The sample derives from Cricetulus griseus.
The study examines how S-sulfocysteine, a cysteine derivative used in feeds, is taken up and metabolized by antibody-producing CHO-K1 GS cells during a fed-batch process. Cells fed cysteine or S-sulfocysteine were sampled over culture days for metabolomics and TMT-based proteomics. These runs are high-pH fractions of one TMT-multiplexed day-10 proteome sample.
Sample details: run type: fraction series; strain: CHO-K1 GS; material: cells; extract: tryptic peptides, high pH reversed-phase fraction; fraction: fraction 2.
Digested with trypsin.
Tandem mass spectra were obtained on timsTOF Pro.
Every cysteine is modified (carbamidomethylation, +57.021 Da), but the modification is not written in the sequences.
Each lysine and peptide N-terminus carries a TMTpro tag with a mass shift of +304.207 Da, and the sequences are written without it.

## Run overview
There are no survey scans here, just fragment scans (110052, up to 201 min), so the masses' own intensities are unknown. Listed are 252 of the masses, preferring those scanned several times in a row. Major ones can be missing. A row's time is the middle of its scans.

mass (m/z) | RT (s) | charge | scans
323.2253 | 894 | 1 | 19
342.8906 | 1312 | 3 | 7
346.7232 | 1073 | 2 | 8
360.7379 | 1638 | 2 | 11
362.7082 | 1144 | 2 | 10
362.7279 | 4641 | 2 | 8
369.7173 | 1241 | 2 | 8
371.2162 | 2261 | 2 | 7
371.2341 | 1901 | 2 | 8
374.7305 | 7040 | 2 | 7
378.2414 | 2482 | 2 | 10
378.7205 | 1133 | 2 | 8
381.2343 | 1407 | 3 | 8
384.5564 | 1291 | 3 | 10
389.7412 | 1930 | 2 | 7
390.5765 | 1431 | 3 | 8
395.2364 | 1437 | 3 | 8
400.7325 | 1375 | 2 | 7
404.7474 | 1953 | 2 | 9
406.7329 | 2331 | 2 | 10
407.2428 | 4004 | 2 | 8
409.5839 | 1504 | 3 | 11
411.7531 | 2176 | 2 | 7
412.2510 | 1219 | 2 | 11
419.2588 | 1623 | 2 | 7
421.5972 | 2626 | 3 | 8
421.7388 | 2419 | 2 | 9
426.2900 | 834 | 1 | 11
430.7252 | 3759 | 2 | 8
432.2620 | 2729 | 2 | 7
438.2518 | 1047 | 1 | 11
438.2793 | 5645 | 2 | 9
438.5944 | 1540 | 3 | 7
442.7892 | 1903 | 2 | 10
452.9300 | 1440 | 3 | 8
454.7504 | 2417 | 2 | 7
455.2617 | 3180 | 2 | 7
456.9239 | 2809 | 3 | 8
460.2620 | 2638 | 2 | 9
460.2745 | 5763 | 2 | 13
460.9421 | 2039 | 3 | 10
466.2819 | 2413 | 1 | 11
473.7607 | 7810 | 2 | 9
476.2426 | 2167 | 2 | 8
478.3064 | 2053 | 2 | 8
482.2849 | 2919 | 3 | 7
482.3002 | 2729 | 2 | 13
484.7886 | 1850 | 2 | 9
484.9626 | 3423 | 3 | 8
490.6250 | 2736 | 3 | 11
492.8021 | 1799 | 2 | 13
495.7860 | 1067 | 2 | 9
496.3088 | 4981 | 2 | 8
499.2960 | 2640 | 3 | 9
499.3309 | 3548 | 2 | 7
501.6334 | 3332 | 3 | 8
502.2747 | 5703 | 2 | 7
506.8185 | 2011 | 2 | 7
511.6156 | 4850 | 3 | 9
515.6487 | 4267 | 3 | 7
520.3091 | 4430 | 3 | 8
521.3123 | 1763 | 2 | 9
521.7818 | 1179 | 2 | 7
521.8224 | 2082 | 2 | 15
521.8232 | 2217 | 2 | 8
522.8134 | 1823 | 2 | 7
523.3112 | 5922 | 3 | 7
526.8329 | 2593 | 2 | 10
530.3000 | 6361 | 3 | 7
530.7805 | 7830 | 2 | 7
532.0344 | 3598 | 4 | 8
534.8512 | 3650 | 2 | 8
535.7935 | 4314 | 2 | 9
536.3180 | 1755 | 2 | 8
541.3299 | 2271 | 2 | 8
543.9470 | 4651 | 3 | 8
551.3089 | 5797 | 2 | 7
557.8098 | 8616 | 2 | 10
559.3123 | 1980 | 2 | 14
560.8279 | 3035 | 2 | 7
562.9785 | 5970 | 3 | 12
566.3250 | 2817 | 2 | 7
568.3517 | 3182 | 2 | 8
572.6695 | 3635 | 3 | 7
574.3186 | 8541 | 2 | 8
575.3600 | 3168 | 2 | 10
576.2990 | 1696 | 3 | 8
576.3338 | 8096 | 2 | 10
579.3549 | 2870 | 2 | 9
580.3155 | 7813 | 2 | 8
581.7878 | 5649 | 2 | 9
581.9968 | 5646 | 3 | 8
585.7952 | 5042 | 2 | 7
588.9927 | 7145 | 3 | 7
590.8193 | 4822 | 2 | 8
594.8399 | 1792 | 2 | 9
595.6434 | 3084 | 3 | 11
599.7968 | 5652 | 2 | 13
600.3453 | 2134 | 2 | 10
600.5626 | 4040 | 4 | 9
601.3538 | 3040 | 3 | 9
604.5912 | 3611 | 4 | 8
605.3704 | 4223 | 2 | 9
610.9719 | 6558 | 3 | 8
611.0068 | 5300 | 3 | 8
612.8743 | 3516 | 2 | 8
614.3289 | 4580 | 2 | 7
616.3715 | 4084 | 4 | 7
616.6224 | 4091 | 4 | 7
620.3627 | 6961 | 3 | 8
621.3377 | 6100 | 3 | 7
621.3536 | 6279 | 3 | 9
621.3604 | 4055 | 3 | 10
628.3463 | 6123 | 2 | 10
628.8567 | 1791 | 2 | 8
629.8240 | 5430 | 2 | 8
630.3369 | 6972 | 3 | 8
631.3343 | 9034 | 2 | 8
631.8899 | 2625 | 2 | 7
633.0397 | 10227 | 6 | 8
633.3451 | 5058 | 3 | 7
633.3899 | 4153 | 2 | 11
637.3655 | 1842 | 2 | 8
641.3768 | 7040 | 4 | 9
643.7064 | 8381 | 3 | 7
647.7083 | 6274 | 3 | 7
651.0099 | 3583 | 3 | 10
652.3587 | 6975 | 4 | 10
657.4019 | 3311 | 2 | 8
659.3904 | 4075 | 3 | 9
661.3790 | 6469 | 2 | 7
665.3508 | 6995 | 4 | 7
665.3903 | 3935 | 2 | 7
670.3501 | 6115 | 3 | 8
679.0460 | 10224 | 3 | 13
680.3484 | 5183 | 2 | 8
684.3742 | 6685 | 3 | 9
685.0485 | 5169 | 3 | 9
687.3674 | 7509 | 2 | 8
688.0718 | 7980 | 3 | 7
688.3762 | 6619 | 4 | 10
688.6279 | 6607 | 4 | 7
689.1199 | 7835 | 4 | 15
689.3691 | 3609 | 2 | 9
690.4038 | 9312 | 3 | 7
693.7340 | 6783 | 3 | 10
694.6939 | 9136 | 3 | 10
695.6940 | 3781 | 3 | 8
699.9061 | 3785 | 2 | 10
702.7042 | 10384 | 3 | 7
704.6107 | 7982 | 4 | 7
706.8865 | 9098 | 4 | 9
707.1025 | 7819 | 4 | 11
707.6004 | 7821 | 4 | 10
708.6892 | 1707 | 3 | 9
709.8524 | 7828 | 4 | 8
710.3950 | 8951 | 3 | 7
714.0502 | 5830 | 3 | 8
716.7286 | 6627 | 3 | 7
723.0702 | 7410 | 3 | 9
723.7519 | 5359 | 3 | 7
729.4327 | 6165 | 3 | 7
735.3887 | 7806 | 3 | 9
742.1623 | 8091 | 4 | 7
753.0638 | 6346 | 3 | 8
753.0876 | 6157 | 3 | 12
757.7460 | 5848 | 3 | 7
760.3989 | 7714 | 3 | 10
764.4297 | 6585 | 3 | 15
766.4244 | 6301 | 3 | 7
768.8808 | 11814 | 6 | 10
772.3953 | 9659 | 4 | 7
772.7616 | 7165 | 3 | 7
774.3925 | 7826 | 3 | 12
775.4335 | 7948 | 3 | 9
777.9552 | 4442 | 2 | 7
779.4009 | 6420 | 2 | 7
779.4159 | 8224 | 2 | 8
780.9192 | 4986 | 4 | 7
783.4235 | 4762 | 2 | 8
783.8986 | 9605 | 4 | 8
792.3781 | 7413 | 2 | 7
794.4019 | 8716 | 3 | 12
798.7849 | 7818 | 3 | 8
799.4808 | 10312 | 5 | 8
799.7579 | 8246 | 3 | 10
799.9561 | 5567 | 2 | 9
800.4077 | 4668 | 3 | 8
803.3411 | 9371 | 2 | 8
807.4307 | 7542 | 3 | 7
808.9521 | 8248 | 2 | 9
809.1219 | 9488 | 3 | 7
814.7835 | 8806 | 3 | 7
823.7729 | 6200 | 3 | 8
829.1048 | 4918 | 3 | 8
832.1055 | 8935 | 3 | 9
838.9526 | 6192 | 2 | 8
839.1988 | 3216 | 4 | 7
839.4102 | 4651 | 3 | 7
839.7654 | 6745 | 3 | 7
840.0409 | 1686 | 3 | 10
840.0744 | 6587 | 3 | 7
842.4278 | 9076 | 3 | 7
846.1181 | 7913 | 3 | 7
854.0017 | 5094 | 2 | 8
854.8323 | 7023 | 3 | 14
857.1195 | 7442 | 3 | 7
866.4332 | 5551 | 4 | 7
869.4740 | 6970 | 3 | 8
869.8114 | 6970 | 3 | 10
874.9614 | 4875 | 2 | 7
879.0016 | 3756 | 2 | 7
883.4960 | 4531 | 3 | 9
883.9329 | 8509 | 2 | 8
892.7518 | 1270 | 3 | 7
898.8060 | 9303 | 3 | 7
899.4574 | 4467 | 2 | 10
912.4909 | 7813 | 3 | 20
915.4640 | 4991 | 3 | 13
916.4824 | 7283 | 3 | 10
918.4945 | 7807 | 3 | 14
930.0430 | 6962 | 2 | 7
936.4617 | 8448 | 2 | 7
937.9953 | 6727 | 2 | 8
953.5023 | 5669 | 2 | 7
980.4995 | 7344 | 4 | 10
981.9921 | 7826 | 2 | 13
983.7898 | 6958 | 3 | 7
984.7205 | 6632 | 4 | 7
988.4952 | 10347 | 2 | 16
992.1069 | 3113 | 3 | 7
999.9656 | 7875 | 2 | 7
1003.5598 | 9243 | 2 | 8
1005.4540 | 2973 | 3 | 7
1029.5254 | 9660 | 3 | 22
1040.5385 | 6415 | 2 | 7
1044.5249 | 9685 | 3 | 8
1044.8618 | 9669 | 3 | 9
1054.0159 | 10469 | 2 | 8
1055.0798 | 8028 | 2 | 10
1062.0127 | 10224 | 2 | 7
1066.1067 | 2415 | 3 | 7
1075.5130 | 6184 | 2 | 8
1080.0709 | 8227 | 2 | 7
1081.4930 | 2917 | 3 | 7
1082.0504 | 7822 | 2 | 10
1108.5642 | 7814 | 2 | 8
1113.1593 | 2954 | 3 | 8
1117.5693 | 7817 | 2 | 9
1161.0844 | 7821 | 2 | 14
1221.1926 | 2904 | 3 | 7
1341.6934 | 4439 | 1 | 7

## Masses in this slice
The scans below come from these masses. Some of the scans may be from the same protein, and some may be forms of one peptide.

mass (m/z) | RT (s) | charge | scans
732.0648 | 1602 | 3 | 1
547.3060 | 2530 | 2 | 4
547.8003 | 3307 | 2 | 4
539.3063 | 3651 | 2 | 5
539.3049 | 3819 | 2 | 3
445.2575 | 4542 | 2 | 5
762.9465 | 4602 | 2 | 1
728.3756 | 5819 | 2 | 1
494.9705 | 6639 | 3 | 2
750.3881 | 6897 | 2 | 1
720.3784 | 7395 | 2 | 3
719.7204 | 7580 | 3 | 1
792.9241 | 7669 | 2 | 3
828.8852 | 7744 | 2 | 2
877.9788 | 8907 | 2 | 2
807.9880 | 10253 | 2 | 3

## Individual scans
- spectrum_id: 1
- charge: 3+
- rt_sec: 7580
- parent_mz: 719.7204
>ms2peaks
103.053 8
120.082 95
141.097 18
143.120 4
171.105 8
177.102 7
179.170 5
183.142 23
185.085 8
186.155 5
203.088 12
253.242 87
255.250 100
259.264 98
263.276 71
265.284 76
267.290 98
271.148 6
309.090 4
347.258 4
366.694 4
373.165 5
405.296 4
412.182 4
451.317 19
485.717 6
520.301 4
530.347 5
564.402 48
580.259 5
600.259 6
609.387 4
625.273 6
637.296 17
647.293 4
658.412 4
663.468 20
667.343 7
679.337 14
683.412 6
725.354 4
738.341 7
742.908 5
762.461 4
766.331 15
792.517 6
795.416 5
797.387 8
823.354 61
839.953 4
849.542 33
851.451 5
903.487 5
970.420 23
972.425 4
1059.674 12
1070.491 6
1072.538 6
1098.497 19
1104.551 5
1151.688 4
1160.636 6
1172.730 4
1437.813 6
Interpretation: GCDEGFQPLGEVIK
Conf.: 99%
Alternative assignments: none found
Source protein: GRB10 interacting GYF protein 1 (Gigyf1, A0A3L7HM07)
Marked peaks:
451.32 → y1
564.40 → y2
663.47 → y3
792.52 → y4
849.54 → y5
1059.67 → y7
530.35 → y7^2
637.30 → b3
766.33 → b4
823.35 → b5
970.42 → b6
1098.50 → b7
738.34 → a4
1070.49 → a7
120.08 → imm F

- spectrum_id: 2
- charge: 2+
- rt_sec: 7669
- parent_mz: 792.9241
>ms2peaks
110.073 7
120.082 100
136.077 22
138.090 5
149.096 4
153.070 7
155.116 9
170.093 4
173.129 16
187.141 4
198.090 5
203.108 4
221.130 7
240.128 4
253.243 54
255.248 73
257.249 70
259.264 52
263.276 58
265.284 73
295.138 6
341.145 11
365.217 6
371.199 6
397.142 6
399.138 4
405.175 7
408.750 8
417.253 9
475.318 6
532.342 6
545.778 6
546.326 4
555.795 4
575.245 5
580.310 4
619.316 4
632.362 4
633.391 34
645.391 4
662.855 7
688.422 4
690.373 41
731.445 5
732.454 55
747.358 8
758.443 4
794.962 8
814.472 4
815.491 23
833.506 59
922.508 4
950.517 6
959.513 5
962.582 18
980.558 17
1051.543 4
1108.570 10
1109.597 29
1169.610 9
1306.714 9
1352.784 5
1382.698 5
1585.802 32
Interpretation: GIGTVTFEQSIE
Conf.: 99%
Alternative assignments: none found
Source protein: Heterogeneous nuclear ribonucleoprotein M (Hnrnpm, A0A9J7JJE4)
Marked peaks:
475.32 → b2
532.34 → b3
633.39 → b4
732.45 → b5
833.51 → b6
980.56 → b7
1109.60 → b8
815.49 → b6-H2O
962.58 → b7-H2O
1306.71 → b10-H2O
405.18 → internal-FEQ
120.08 → imm F

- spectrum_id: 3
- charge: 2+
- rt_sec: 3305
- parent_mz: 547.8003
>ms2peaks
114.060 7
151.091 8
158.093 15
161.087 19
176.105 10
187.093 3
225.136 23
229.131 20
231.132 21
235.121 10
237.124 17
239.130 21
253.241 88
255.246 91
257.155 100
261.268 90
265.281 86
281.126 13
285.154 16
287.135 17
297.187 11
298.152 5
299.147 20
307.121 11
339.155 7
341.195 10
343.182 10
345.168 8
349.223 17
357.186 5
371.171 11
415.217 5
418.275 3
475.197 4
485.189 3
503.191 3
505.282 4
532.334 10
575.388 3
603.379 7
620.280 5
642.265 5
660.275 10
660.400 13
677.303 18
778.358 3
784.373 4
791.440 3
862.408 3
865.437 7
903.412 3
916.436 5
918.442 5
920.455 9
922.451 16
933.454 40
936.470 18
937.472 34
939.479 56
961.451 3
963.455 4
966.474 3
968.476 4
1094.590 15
Interpretation: IGGAGMER
Conf.: 90%
Alternative assignments: none found
Source protein: Heterogeneous nuclear ribonucleoprotein M (Hnrnpm, A0A9J7JJE4)
Marked peaks:
620.28 → y6
677.30 → y7
339.16 → y7^2
603.38 → b4
660.40 → b5
791.44 → b6
158.09 → y1-NH3
287.14 → y2-NH3
475.20 → y4-NH3
660.28 → y7-NH3
1094.59 → p

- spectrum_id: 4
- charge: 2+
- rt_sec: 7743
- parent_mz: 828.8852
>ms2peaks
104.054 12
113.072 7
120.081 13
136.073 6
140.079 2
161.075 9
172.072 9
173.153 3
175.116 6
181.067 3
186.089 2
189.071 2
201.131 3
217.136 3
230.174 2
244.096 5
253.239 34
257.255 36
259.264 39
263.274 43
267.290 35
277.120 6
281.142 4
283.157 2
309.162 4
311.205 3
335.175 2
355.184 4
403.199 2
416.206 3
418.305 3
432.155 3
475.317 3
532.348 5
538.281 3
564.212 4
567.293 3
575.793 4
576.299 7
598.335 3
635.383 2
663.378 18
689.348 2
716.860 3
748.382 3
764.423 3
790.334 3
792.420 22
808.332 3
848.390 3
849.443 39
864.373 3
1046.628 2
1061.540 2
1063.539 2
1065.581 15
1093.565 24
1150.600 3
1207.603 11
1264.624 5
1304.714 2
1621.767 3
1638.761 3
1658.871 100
Interpretation: IGGMEGPFGGGMEN
Conf.: 99%
Alternative assignments: none found
Source protein: Heterogeneous nuclear ribonucleoprotein M (Hnrnpm, A0A9J7JJE4)
Marked peaks:
564.21 → y6
808.33 → y8
418.31 → b1
475.32 → b2
532.35 → b3
663.38 → b4
792.42 → b5
849.44 → b6
1093.57 → b8
1150.60 → b9
1207.60 → b10
1264.62 → b11
244.10 → y2-H2O
432.16 → y4-H2O
790.33 → y8-H2O
635.38 → a4
764.42 → a5
172.07 → internal-GGG
104.05 → imm M
120.08 → imm F

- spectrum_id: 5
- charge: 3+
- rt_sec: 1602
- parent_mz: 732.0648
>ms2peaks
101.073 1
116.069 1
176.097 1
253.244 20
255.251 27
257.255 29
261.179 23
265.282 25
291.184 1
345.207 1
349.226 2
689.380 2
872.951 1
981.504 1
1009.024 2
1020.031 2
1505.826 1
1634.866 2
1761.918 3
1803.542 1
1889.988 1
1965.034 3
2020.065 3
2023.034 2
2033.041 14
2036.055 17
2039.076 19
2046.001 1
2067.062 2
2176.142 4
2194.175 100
Interpretation: QQQQQQQEEQKR
Conf.: 90%
Alternative assignments: none found
Source protein: GRB10 interacting GYF protein 1 (Gigyf1, A0A3L7HM07)
Marked peaks:
1505.83 → y9
1761.92 → y11
689.38 → b3
2020.07 → b11
872.95 → y11-NH3^2
2194.18 → p

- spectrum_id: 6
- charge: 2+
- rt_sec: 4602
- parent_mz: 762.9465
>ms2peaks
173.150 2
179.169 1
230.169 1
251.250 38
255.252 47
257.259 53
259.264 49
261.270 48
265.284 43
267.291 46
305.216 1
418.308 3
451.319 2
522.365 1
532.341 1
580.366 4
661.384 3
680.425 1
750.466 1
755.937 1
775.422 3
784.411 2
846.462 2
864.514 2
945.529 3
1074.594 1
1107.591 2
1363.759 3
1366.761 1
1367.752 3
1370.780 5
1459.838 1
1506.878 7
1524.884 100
Interpretation: LNENAVEK
Conf.: 90%
Alternative assignments: none found
Source protein: Adenosylhomocysteinase (Ahcy, G3HAN8)
Marked peaks:
451.32 → y1
580.37 → y2
750.47 → y4
864.51 → y5
1107.59 → y7
532.34 → b2
661.38 → b3
775.42 → b4
846.46 → b5
945.53 → b6
1524.88 → p
305.22 → tag ion

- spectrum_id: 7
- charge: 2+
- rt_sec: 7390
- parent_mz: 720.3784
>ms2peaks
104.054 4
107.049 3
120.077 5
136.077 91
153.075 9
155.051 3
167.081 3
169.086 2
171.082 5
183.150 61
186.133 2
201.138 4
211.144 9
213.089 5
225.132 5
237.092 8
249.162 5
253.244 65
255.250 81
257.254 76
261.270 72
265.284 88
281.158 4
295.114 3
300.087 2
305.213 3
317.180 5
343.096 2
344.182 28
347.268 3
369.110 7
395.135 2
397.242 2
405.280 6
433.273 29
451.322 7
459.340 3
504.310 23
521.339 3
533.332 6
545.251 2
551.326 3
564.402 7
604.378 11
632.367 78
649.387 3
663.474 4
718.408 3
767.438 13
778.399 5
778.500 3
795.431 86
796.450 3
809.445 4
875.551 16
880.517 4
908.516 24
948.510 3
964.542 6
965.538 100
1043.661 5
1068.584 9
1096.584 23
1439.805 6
Interpretation: QAQYLGMPID
Conf.: 99%
Alternative assignments: none found
Source protein: Adenosylhomocysteinase (Ahcy, G3HAN8)
Marked peaks:
344.18 → y3
433.27 → b1
504.31 → b2
632.37 → b3
795.43 → b4
908.52 → b5
965.54 → b6
1096.58 → b7
778.40 → b4-NH3
948.51 → b6-NH3
405.28 → a1
604.38 → a3
767.44 → a4
880.52 → a5
1068.58 → a7
183.15 → internal-PI-CO
211.14 → internal-PI
104.05 → imm M
136.08 → imm Y
305.21 → tag ion

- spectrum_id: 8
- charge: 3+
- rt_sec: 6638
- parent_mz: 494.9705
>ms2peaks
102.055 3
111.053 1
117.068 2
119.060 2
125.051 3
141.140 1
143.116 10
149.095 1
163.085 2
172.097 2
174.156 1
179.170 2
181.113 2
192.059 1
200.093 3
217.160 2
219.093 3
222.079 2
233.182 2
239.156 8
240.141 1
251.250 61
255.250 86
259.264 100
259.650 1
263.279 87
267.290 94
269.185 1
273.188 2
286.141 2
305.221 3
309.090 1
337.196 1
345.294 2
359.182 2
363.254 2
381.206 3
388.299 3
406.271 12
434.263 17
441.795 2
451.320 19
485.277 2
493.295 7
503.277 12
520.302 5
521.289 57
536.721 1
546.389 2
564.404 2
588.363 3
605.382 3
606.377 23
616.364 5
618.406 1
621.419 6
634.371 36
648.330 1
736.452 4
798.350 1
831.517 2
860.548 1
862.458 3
Interpretation: ESILDGLK
Conf.: 50%
Alternative assignments: ESLIDGIK (confidence 50%)
Source protein: Adenosylhomocysteinase (Ahcy, G3HAN8)
Marked peaks for the first candidate:
451.32 → y1
564.40 → y2
621.42 → y3
736.45 → y4
521.29 → b2
634.37 → b3
503.28 → b2-H2O
616.36 → b3-H2O
493.30 → a2
606.38 → a3
286.14 → internal-LDG
102.06 → imm E

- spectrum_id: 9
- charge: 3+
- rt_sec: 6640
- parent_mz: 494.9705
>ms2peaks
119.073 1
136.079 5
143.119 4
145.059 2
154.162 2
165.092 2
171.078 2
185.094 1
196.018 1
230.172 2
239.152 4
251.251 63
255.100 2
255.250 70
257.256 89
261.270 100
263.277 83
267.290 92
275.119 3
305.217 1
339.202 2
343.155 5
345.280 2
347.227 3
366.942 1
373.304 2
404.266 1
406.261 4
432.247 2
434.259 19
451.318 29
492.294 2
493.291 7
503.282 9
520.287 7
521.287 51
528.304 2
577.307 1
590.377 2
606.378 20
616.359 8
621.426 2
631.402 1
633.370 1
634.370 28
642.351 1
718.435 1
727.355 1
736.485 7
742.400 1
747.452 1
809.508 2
Interpretation: ESILDGLK
Conf.: 50%
Alternative assignments: ESLIDGIK (confidence 50%)
Source protein: Adenosylhomocysteinase (Ahcy, G3HAN8)
Marked peaks for the first candidate:
451.32 → y1
621.43 → y3
434.26 → b1
521.29 → b2
634.37 → b3
747.45 → b4
718.44 → y4-H2O
503.28 → b2-H2O
616.36 → b3-H2O
406.26 → a1
493.29 → a2
606.38 → a3

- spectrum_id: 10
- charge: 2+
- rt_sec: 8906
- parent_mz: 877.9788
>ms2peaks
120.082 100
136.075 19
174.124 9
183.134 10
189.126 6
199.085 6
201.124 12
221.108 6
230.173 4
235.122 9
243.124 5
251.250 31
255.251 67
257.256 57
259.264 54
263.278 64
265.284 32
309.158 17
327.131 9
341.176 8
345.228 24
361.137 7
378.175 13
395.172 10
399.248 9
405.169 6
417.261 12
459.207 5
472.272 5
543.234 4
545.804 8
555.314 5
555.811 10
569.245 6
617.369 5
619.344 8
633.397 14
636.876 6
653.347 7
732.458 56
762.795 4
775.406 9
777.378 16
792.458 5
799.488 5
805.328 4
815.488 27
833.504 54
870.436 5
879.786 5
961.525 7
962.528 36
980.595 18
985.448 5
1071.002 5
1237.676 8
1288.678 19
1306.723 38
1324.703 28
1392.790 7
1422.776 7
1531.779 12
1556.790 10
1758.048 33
Compared with scan 2, the neutral mass is about 170.11 Da heavier. Shared peaks include scan 2's b4, b5 and b6.
Interpretation: GIGTVTFEQSIEAV
Conf.: 75%
Alternative assignments: none found
Source protein: Heterogeneous nuclear ribonucleoprotein M (Hnrnpm, A0A9J7JJE4), if the peptide is right
Marked peaks:
189.13 → y2
633.40 → b4
732.46 → b5
833.50 → b6
1237.68 → b9
1324.70 → b10
815.49 → b6-H2O
120.08 → imm F

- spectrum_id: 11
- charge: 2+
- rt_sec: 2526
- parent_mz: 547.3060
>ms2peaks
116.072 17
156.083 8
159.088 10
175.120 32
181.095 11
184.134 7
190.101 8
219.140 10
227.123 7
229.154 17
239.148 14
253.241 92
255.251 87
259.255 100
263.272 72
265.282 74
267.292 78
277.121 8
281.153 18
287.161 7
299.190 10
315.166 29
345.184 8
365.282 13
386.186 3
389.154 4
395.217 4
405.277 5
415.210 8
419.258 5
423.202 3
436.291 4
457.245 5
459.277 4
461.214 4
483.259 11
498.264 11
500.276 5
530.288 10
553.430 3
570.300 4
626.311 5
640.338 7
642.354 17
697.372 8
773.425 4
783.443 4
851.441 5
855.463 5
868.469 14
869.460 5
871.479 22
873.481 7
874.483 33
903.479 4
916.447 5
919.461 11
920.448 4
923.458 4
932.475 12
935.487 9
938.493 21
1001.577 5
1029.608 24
Interpretation: M[+15.9949]AAPIDR
Conf.: 90%
Alternative assignments: none found
Source protein: Heterogeneous nuclear ribonucleoprotein M (Hnrnpm, A0A9J7JJE4)
Marked peaks:
175.12 → y1
500.28 → y4
642.35 → y6
483.26 → y4-NH3

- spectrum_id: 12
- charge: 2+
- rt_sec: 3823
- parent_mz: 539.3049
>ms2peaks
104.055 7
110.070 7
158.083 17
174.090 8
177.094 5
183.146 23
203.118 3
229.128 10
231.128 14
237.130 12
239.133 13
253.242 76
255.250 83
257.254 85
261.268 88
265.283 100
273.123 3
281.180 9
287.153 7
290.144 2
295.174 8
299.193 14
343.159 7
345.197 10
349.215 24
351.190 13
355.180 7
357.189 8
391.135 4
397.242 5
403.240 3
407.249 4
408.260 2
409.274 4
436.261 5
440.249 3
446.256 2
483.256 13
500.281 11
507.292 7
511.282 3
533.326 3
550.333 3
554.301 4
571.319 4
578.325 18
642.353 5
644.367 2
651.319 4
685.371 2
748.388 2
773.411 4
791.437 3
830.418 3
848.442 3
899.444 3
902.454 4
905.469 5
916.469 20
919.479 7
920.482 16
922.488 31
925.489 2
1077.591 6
Interpretation: MAAPIDR
Conf.: 90%
Alternative assignments: none found
Source protein: Heterogeneous nuclear ribonucleoprotein M (Hnrnpm, A0A9J7JJE4)
Marked peaks:
290.14 → y2
500.28 → y4
571.32 → y5
642.35 → y6
436.26 → b1
507.29 → b2
578.33 → b3
273.12 → y2-NH3
483.26 → y4-NH3
554.30 → y5-NH3
408.26 → a1
550.33 → a3
104.06 → imm M

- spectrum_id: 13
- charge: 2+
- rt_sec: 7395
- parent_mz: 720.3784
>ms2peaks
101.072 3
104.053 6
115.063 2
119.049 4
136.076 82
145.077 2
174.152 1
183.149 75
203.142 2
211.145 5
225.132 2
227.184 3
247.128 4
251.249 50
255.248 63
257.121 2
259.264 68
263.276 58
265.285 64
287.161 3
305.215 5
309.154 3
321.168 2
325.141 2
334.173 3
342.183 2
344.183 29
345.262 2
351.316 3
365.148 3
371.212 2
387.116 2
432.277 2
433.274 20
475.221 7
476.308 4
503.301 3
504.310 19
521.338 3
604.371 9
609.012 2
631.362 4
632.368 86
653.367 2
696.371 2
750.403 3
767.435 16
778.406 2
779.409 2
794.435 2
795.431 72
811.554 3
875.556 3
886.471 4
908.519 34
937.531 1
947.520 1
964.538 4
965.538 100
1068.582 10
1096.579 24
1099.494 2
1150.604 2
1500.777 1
Same precursor as scan 7 and at about the same time. The peaks in common include scan 7's b1, b2, b3, b4, b5, b6, b7 and y3.
Interpretation: QAQYLGMPID
Conf.: 99%
Alternative assignments: none found
Source protein: Adenosylhomocysteinase (Ahcy, G3HAN8)
Marked peaks:
247.13 → y2
344.18 → y3
475.22 → y4
433.27 → b1
504.31 → b2
632.37 → b3
795.43 → b4
908.52 → b5
965.54 → b6
1096.58 → b7
778.41 → b4-NH3
947.52 → b6-H2O
604.37 → a3
767.44 → a4
1068.58 → a7
183.15 → internal-PI-CO
211.15 → internal-PI
342.18 → internal-MPI
101.07 → imm Q
104.05 → imm M
136.08 → imm Y
305.22 → tag ion

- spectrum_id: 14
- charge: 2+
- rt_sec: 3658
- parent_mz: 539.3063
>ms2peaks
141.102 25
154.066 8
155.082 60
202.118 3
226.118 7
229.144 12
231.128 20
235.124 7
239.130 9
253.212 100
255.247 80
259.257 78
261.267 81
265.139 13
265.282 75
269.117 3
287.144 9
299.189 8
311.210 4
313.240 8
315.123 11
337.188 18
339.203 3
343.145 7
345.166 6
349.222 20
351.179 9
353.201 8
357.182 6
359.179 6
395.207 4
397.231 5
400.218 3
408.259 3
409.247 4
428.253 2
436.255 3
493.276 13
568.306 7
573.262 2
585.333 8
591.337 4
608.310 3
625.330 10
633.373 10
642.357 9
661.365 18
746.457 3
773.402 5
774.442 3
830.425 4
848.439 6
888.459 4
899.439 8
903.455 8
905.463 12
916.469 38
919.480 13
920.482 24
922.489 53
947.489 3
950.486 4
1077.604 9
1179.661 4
Interpretation: MGPAIER
Conf.: 75%
Alternative assignments: MGPALER (confidence 15%)
Source protein: Heterogeneous nuclear ribonucleoprotein M (Hnrnpm, A0A9J7JJE4)
Marked peaks for the first candidate:
585.33 → y5
642.36 → y6
436.26 → b1
493.28 → b2
661.37 → b4
774.44 → b5
400.22 → y3-NH3
568.31 → y5-NH3
625.33 → y6-NH3
408.26 → a1
633.37 → a4
746.46 → a5
1077.60 → p

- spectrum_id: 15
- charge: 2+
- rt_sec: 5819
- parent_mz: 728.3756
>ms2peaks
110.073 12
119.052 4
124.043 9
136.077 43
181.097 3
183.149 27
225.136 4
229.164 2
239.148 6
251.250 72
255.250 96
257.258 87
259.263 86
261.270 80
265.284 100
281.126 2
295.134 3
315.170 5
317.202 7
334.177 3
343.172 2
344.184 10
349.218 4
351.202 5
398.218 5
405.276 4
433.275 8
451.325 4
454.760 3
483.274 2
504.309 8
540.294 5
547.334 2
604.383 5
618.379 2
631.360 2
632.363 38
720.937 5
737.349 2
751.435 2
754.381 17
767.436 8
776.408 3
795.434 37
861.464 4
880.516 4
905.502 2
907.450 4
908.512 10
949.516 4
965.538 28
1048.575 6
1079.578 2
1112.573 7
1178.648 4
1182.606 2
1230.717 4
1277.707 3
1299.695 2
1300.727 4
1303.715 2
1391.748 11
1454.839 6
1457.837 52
Against scan 7, the neutral mass is about 15.99 Da heavier. The peaks in common include scan 7's b1, b2, b3, b4, b5, b6 and y3. Shifted by that mass: scan 7's b7 to 1112.57.
Interpretation: QAQYLGM[+15.9949]PID
Conf.: 99%
Alternative assignments: none found
Source protein: Adenosylhomocysteinase (Ahcy, G3HAN8)
Marked peaks:
344.18 → y3
433.28 → b1
504.31 → b2
632.36 → b3
795.43 → b4
908.51 → b5
965.54 → b6
1112.57 → b7
1048.58 → b7-CH4SO
405.28 → a1
604.38 → a3
767.44 → a4
880.52 → a5
136.08 → imm Y

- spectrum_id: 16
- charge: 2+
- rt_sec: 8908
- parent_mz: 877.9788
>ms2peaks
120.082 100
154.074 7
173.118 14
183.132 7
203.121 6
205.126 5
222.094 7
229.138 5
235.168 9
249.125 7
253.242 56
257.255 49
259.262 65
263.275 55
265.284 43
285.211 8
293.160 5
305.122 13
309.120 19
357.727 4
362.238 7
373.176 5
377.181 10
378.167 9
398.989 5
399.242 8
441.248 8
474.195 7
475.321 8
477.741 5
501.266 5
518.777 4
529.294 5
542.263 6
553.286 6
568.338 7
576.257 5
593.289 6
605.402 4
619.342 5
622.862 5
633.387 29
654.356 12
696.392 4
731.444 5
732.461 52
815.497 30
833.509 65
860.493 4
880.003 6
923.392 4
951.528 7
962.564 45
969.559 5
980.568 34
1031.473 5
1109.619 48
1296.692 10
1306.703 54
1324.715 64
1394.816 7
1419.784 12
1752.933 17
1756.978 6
Against scan 2, the neutral mass is about 170.11 Da heavier. Recurring here: that scan's b2, b4, b5, b6, b7 and b8.
Interpretation: GIGTVTFEQSIEAV
Conf.: 99%
Alternative assignments: none found
Source protein: Heterogeneous nuclear ribonucleoprotein M (Hnrnpm, A0A9J7JJE4)
Marked peaks:
362.24 → b1
475.32 → b2
633.39 → b4
732.46 → b5
833.51 → b6
980.57 → b7
1109.62 → b8
1324.72 → b10
815.50 → b6-H2O
962.56 → b7-H2O
1306.70 → b10-H2O
1419.78 → b11-H2O
249.13 → internal-TF
378.17 → internal-TFE
120.08 → imm F

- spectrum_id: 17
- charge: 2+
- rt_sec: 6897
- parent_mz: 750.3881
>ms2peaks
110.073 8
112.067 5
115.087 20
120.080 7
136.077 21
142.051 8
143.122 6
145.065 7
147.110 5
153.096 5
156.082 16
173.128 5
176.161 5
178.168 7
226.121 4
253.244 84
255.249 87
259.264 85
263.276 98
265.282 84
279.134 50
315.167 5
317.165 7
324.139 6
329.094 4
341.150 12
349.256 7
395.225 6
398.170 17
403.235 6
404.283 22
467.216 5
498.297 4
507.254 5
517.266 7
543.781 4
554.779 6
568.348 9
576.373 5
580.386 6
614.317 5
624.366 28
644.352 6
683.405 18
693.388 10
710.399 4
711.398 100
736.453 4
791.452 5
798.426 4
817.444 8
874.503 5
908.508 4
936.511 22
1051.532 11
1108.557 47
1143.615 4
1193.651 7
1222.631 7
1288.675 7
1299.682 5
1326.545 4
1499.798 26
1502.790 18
Interpretation: VYGSPQDGIPY
Conf.: 99%
Alternative assignments: none found
Source protein: Probable thioesterase PNKD (LOC100750526, A0A8C2N0Z2)
Marked peaks:
279.13 → y2
404.28 → b1
624.37 → b3
711.40 → b4
936.51 → b6
1051.53 → b7
1108.56 → b8
693.39 → b4-H2O
683.41 → a4
908.51 → a6
136.08 → imm Y

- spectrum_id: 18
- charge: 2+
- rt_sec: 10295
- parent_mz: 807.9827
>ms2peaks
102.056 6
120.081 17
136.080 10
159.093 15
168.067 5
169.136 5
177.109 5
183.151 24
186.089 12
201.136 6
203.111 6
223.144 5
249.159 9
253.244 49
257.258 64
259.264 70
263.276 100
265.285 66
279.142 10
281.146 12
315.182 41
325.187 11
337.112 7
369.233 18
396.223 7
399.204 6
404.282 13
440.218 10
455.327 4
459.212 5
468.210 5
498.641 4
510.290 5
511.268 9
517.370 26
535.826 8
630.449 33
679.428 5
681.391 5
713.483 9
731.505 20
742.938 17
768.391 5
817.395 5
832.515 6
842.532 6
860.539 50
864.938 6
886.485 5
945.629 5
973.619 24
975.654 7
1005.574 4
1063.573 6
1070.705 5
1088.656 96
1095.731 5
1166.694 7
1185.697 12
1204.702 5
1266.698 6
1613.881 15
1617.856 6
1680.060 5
Interpretation: VIITEIDPINAL
Conf.: 99%
Alternative assignments: none found
Source protein: Adenosylhomocysteinase (Ahcy, G3HAN8)
Marked peaks:
404.28 → b1
517.37 → b2
630.45 → b3
731.51 → b4
860.54 → b5
973.62 → b6
1088.66 → b7
1185.70 → b8
510.29 → y5-NH3
713.48 → b4-H2O
842.53 → b5-H2O
945.63 → a6
325.19 → internal-PIN
396.22 → internal-PINA
102.06 → imm E

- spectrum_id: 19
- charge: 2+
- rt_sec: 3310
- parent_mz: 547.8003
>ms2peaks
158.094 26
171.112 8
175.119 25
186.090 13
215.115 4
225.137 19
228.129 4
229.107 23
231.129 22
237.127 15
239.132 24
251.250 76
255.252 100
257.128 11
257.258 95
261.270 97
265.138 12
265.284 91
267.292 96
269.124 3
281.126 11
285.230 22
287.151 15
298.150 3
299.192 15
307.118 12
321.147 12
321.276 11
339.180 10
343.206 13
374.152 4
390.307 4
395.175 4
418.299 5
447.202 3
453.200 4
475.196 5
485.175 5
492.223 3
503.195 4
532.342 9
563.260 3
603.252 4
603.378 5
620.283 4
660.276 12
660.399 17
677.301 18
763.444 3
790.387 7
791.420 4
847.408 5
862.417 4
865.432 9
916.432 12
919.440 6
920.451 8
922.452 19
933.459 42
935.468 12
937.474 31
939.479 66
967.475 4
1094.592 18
Same precursor as scan 3 and at about the same time. Recurring here: that scan's b4, b5, y6 and y7.
Interpretation: IGGAGMER
Conf.: 90%
Alternative assignments: none found
Source protein: Heterogeneous nuclear ribonucleoprotein M (Hnrnpm, A0A9J7JJE4)
Marked peaks:
175.12 → y1
492.22 → y4
563.26 → y5
620.28 → y6
677.30 → y7
418.30 → b1
532.34 → b3
603.38 → b4
660.40 → b5
158.09 → y1-NH3
475.20 → y4-NH3
603.25 → y6-NH3
660.28 → y7-NH3
390.31 → a1
1094.59 → p

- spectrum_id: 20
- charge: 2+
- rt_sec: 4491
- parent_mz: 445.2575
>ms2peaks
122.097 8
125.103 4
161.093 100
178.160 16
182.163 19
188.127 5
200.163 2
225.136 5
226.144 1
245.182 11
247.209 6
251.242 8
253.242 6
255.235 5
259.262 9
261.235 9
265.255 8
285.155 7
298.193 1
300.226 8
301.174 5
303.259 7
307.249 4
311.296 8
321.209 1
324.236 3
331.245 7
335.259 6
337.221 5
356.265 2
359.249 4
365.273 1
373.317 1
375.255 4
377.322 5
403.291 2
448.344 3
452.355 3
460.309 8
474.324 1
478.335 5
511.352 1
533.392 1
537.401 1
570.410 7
Interpretation: unassigned

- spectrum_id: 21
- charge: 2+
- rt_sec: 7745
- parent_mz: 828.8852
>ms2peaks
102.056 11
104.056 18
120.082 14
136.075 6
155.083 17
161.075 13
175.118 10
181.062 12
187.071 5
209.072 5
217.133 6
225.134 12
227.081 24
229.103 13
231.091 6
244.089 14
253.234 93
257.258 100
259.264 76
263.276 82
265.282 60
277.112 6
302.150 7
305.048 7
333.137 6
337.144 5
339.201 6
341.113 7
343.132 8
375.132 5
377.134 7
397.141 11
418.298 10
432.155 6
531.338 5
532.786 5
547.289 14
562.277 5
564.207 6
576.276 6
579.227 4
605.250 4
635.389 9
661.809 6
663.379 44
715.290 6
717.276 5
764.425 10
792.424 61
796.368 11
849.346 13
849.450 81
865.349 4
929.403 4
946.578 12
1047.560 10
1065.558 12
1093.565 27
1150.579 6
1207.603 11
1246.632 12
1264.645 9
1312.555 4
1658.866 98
The same precursor as scan 4 and at about the same time. Recurring here: that scan's b1, b4, b5, b6, b8, b9, b10 and y6.
Interpretation: IGGMEGPFGGGMEN
Conf.: 99%
Alternative assignments: none found
Source protein: Heterogeneous nuclear ribonucleoprotein M (Hnrnpm, A0A9J7JJE4)
Marked peaks:
564.21 → y6
865.35 → y9
418.30 → b1
663.38 → b4
792.42 → b5
849.45 → b6
1093.57 → b8
1150.58 → b9
1207.60 → b10
244.09 → y2-H2O
375.13 → y3-H2O
432.16 → y4-H2O
1246.63 → b11-H2O
635.39 → a4
764.43 → a5
302.15 → internal-GPF
102.06 → imm E
120.08 → imm F

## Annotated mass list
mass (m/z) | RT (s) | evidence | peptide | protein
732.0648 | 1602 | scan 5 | QQQQQQQEEQKR | Gigyf1
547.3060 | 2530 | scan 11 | M[+15.9949]AAPIDR | Hnrnpm
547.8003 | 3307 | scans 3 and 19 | IGGAGMER | Hnrnpm
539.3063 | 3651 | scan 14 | MGPAIER (I or L uncertain) | Hnrnpm
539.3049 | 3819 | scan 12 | MAAPIDR | Hnrnpm
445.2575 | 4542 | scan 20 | unknown | -
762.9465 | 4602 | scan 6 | LNENAVEK | Ahcy
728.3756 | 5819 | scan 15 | QAQYLGM[+15.9949]PID | Ahcy
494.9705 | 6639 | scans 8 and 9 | ESILDGLK (I or L uncertain) | Ahcy
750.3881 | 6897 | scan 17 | VYGSPQDGIPY | Probable thioesterase PNKD (A0A8C2N0Z2)
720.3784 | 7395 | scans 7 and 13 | QAQYLGMPID | Ahcy
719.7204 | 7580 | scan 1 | GCDEGFQPLGEVIK | Gigyf1
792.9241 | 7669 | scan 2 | GIGTVTFEQSIE | Hnrnpm
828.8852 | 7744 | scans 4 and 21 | IGGMEGPFGGGMEN | Hnrnpm
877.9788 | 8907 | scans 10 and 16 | GIGTVTFEQSIEAV | Hnrnpm
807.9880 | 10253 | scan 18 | VIITEIDPINAL | Ahcy

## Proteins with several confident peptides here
- Scans 1 and 5: 2 peptides of GRB10 interacting GYF protein 1 (Gigyf1, A0A3L7HM07). These scans cover residues 512-525 and 706-717 of its 1037 residues.
- Scans 2, 3, 4, 11, 12, 14, 16, 19 and 21: 6 peptides of Heterogeneous nuclear ribonucleoprotein M (Hnrnpm, A0A9J7JJE4). These scans cover residues 245-258, 346-359, 411-418, 497-503 and 518-524 of its 730 residues. Scan 10 may belong here too.
- Scans 6, 7, 8, 9, 13, 15 and 18: 4 peptides of Adenosylhomocysteinase (Ahcy, G3HAN8). These scans cover residues 197-204, 239-250, 311-318 and 413-422 of its 432 residues.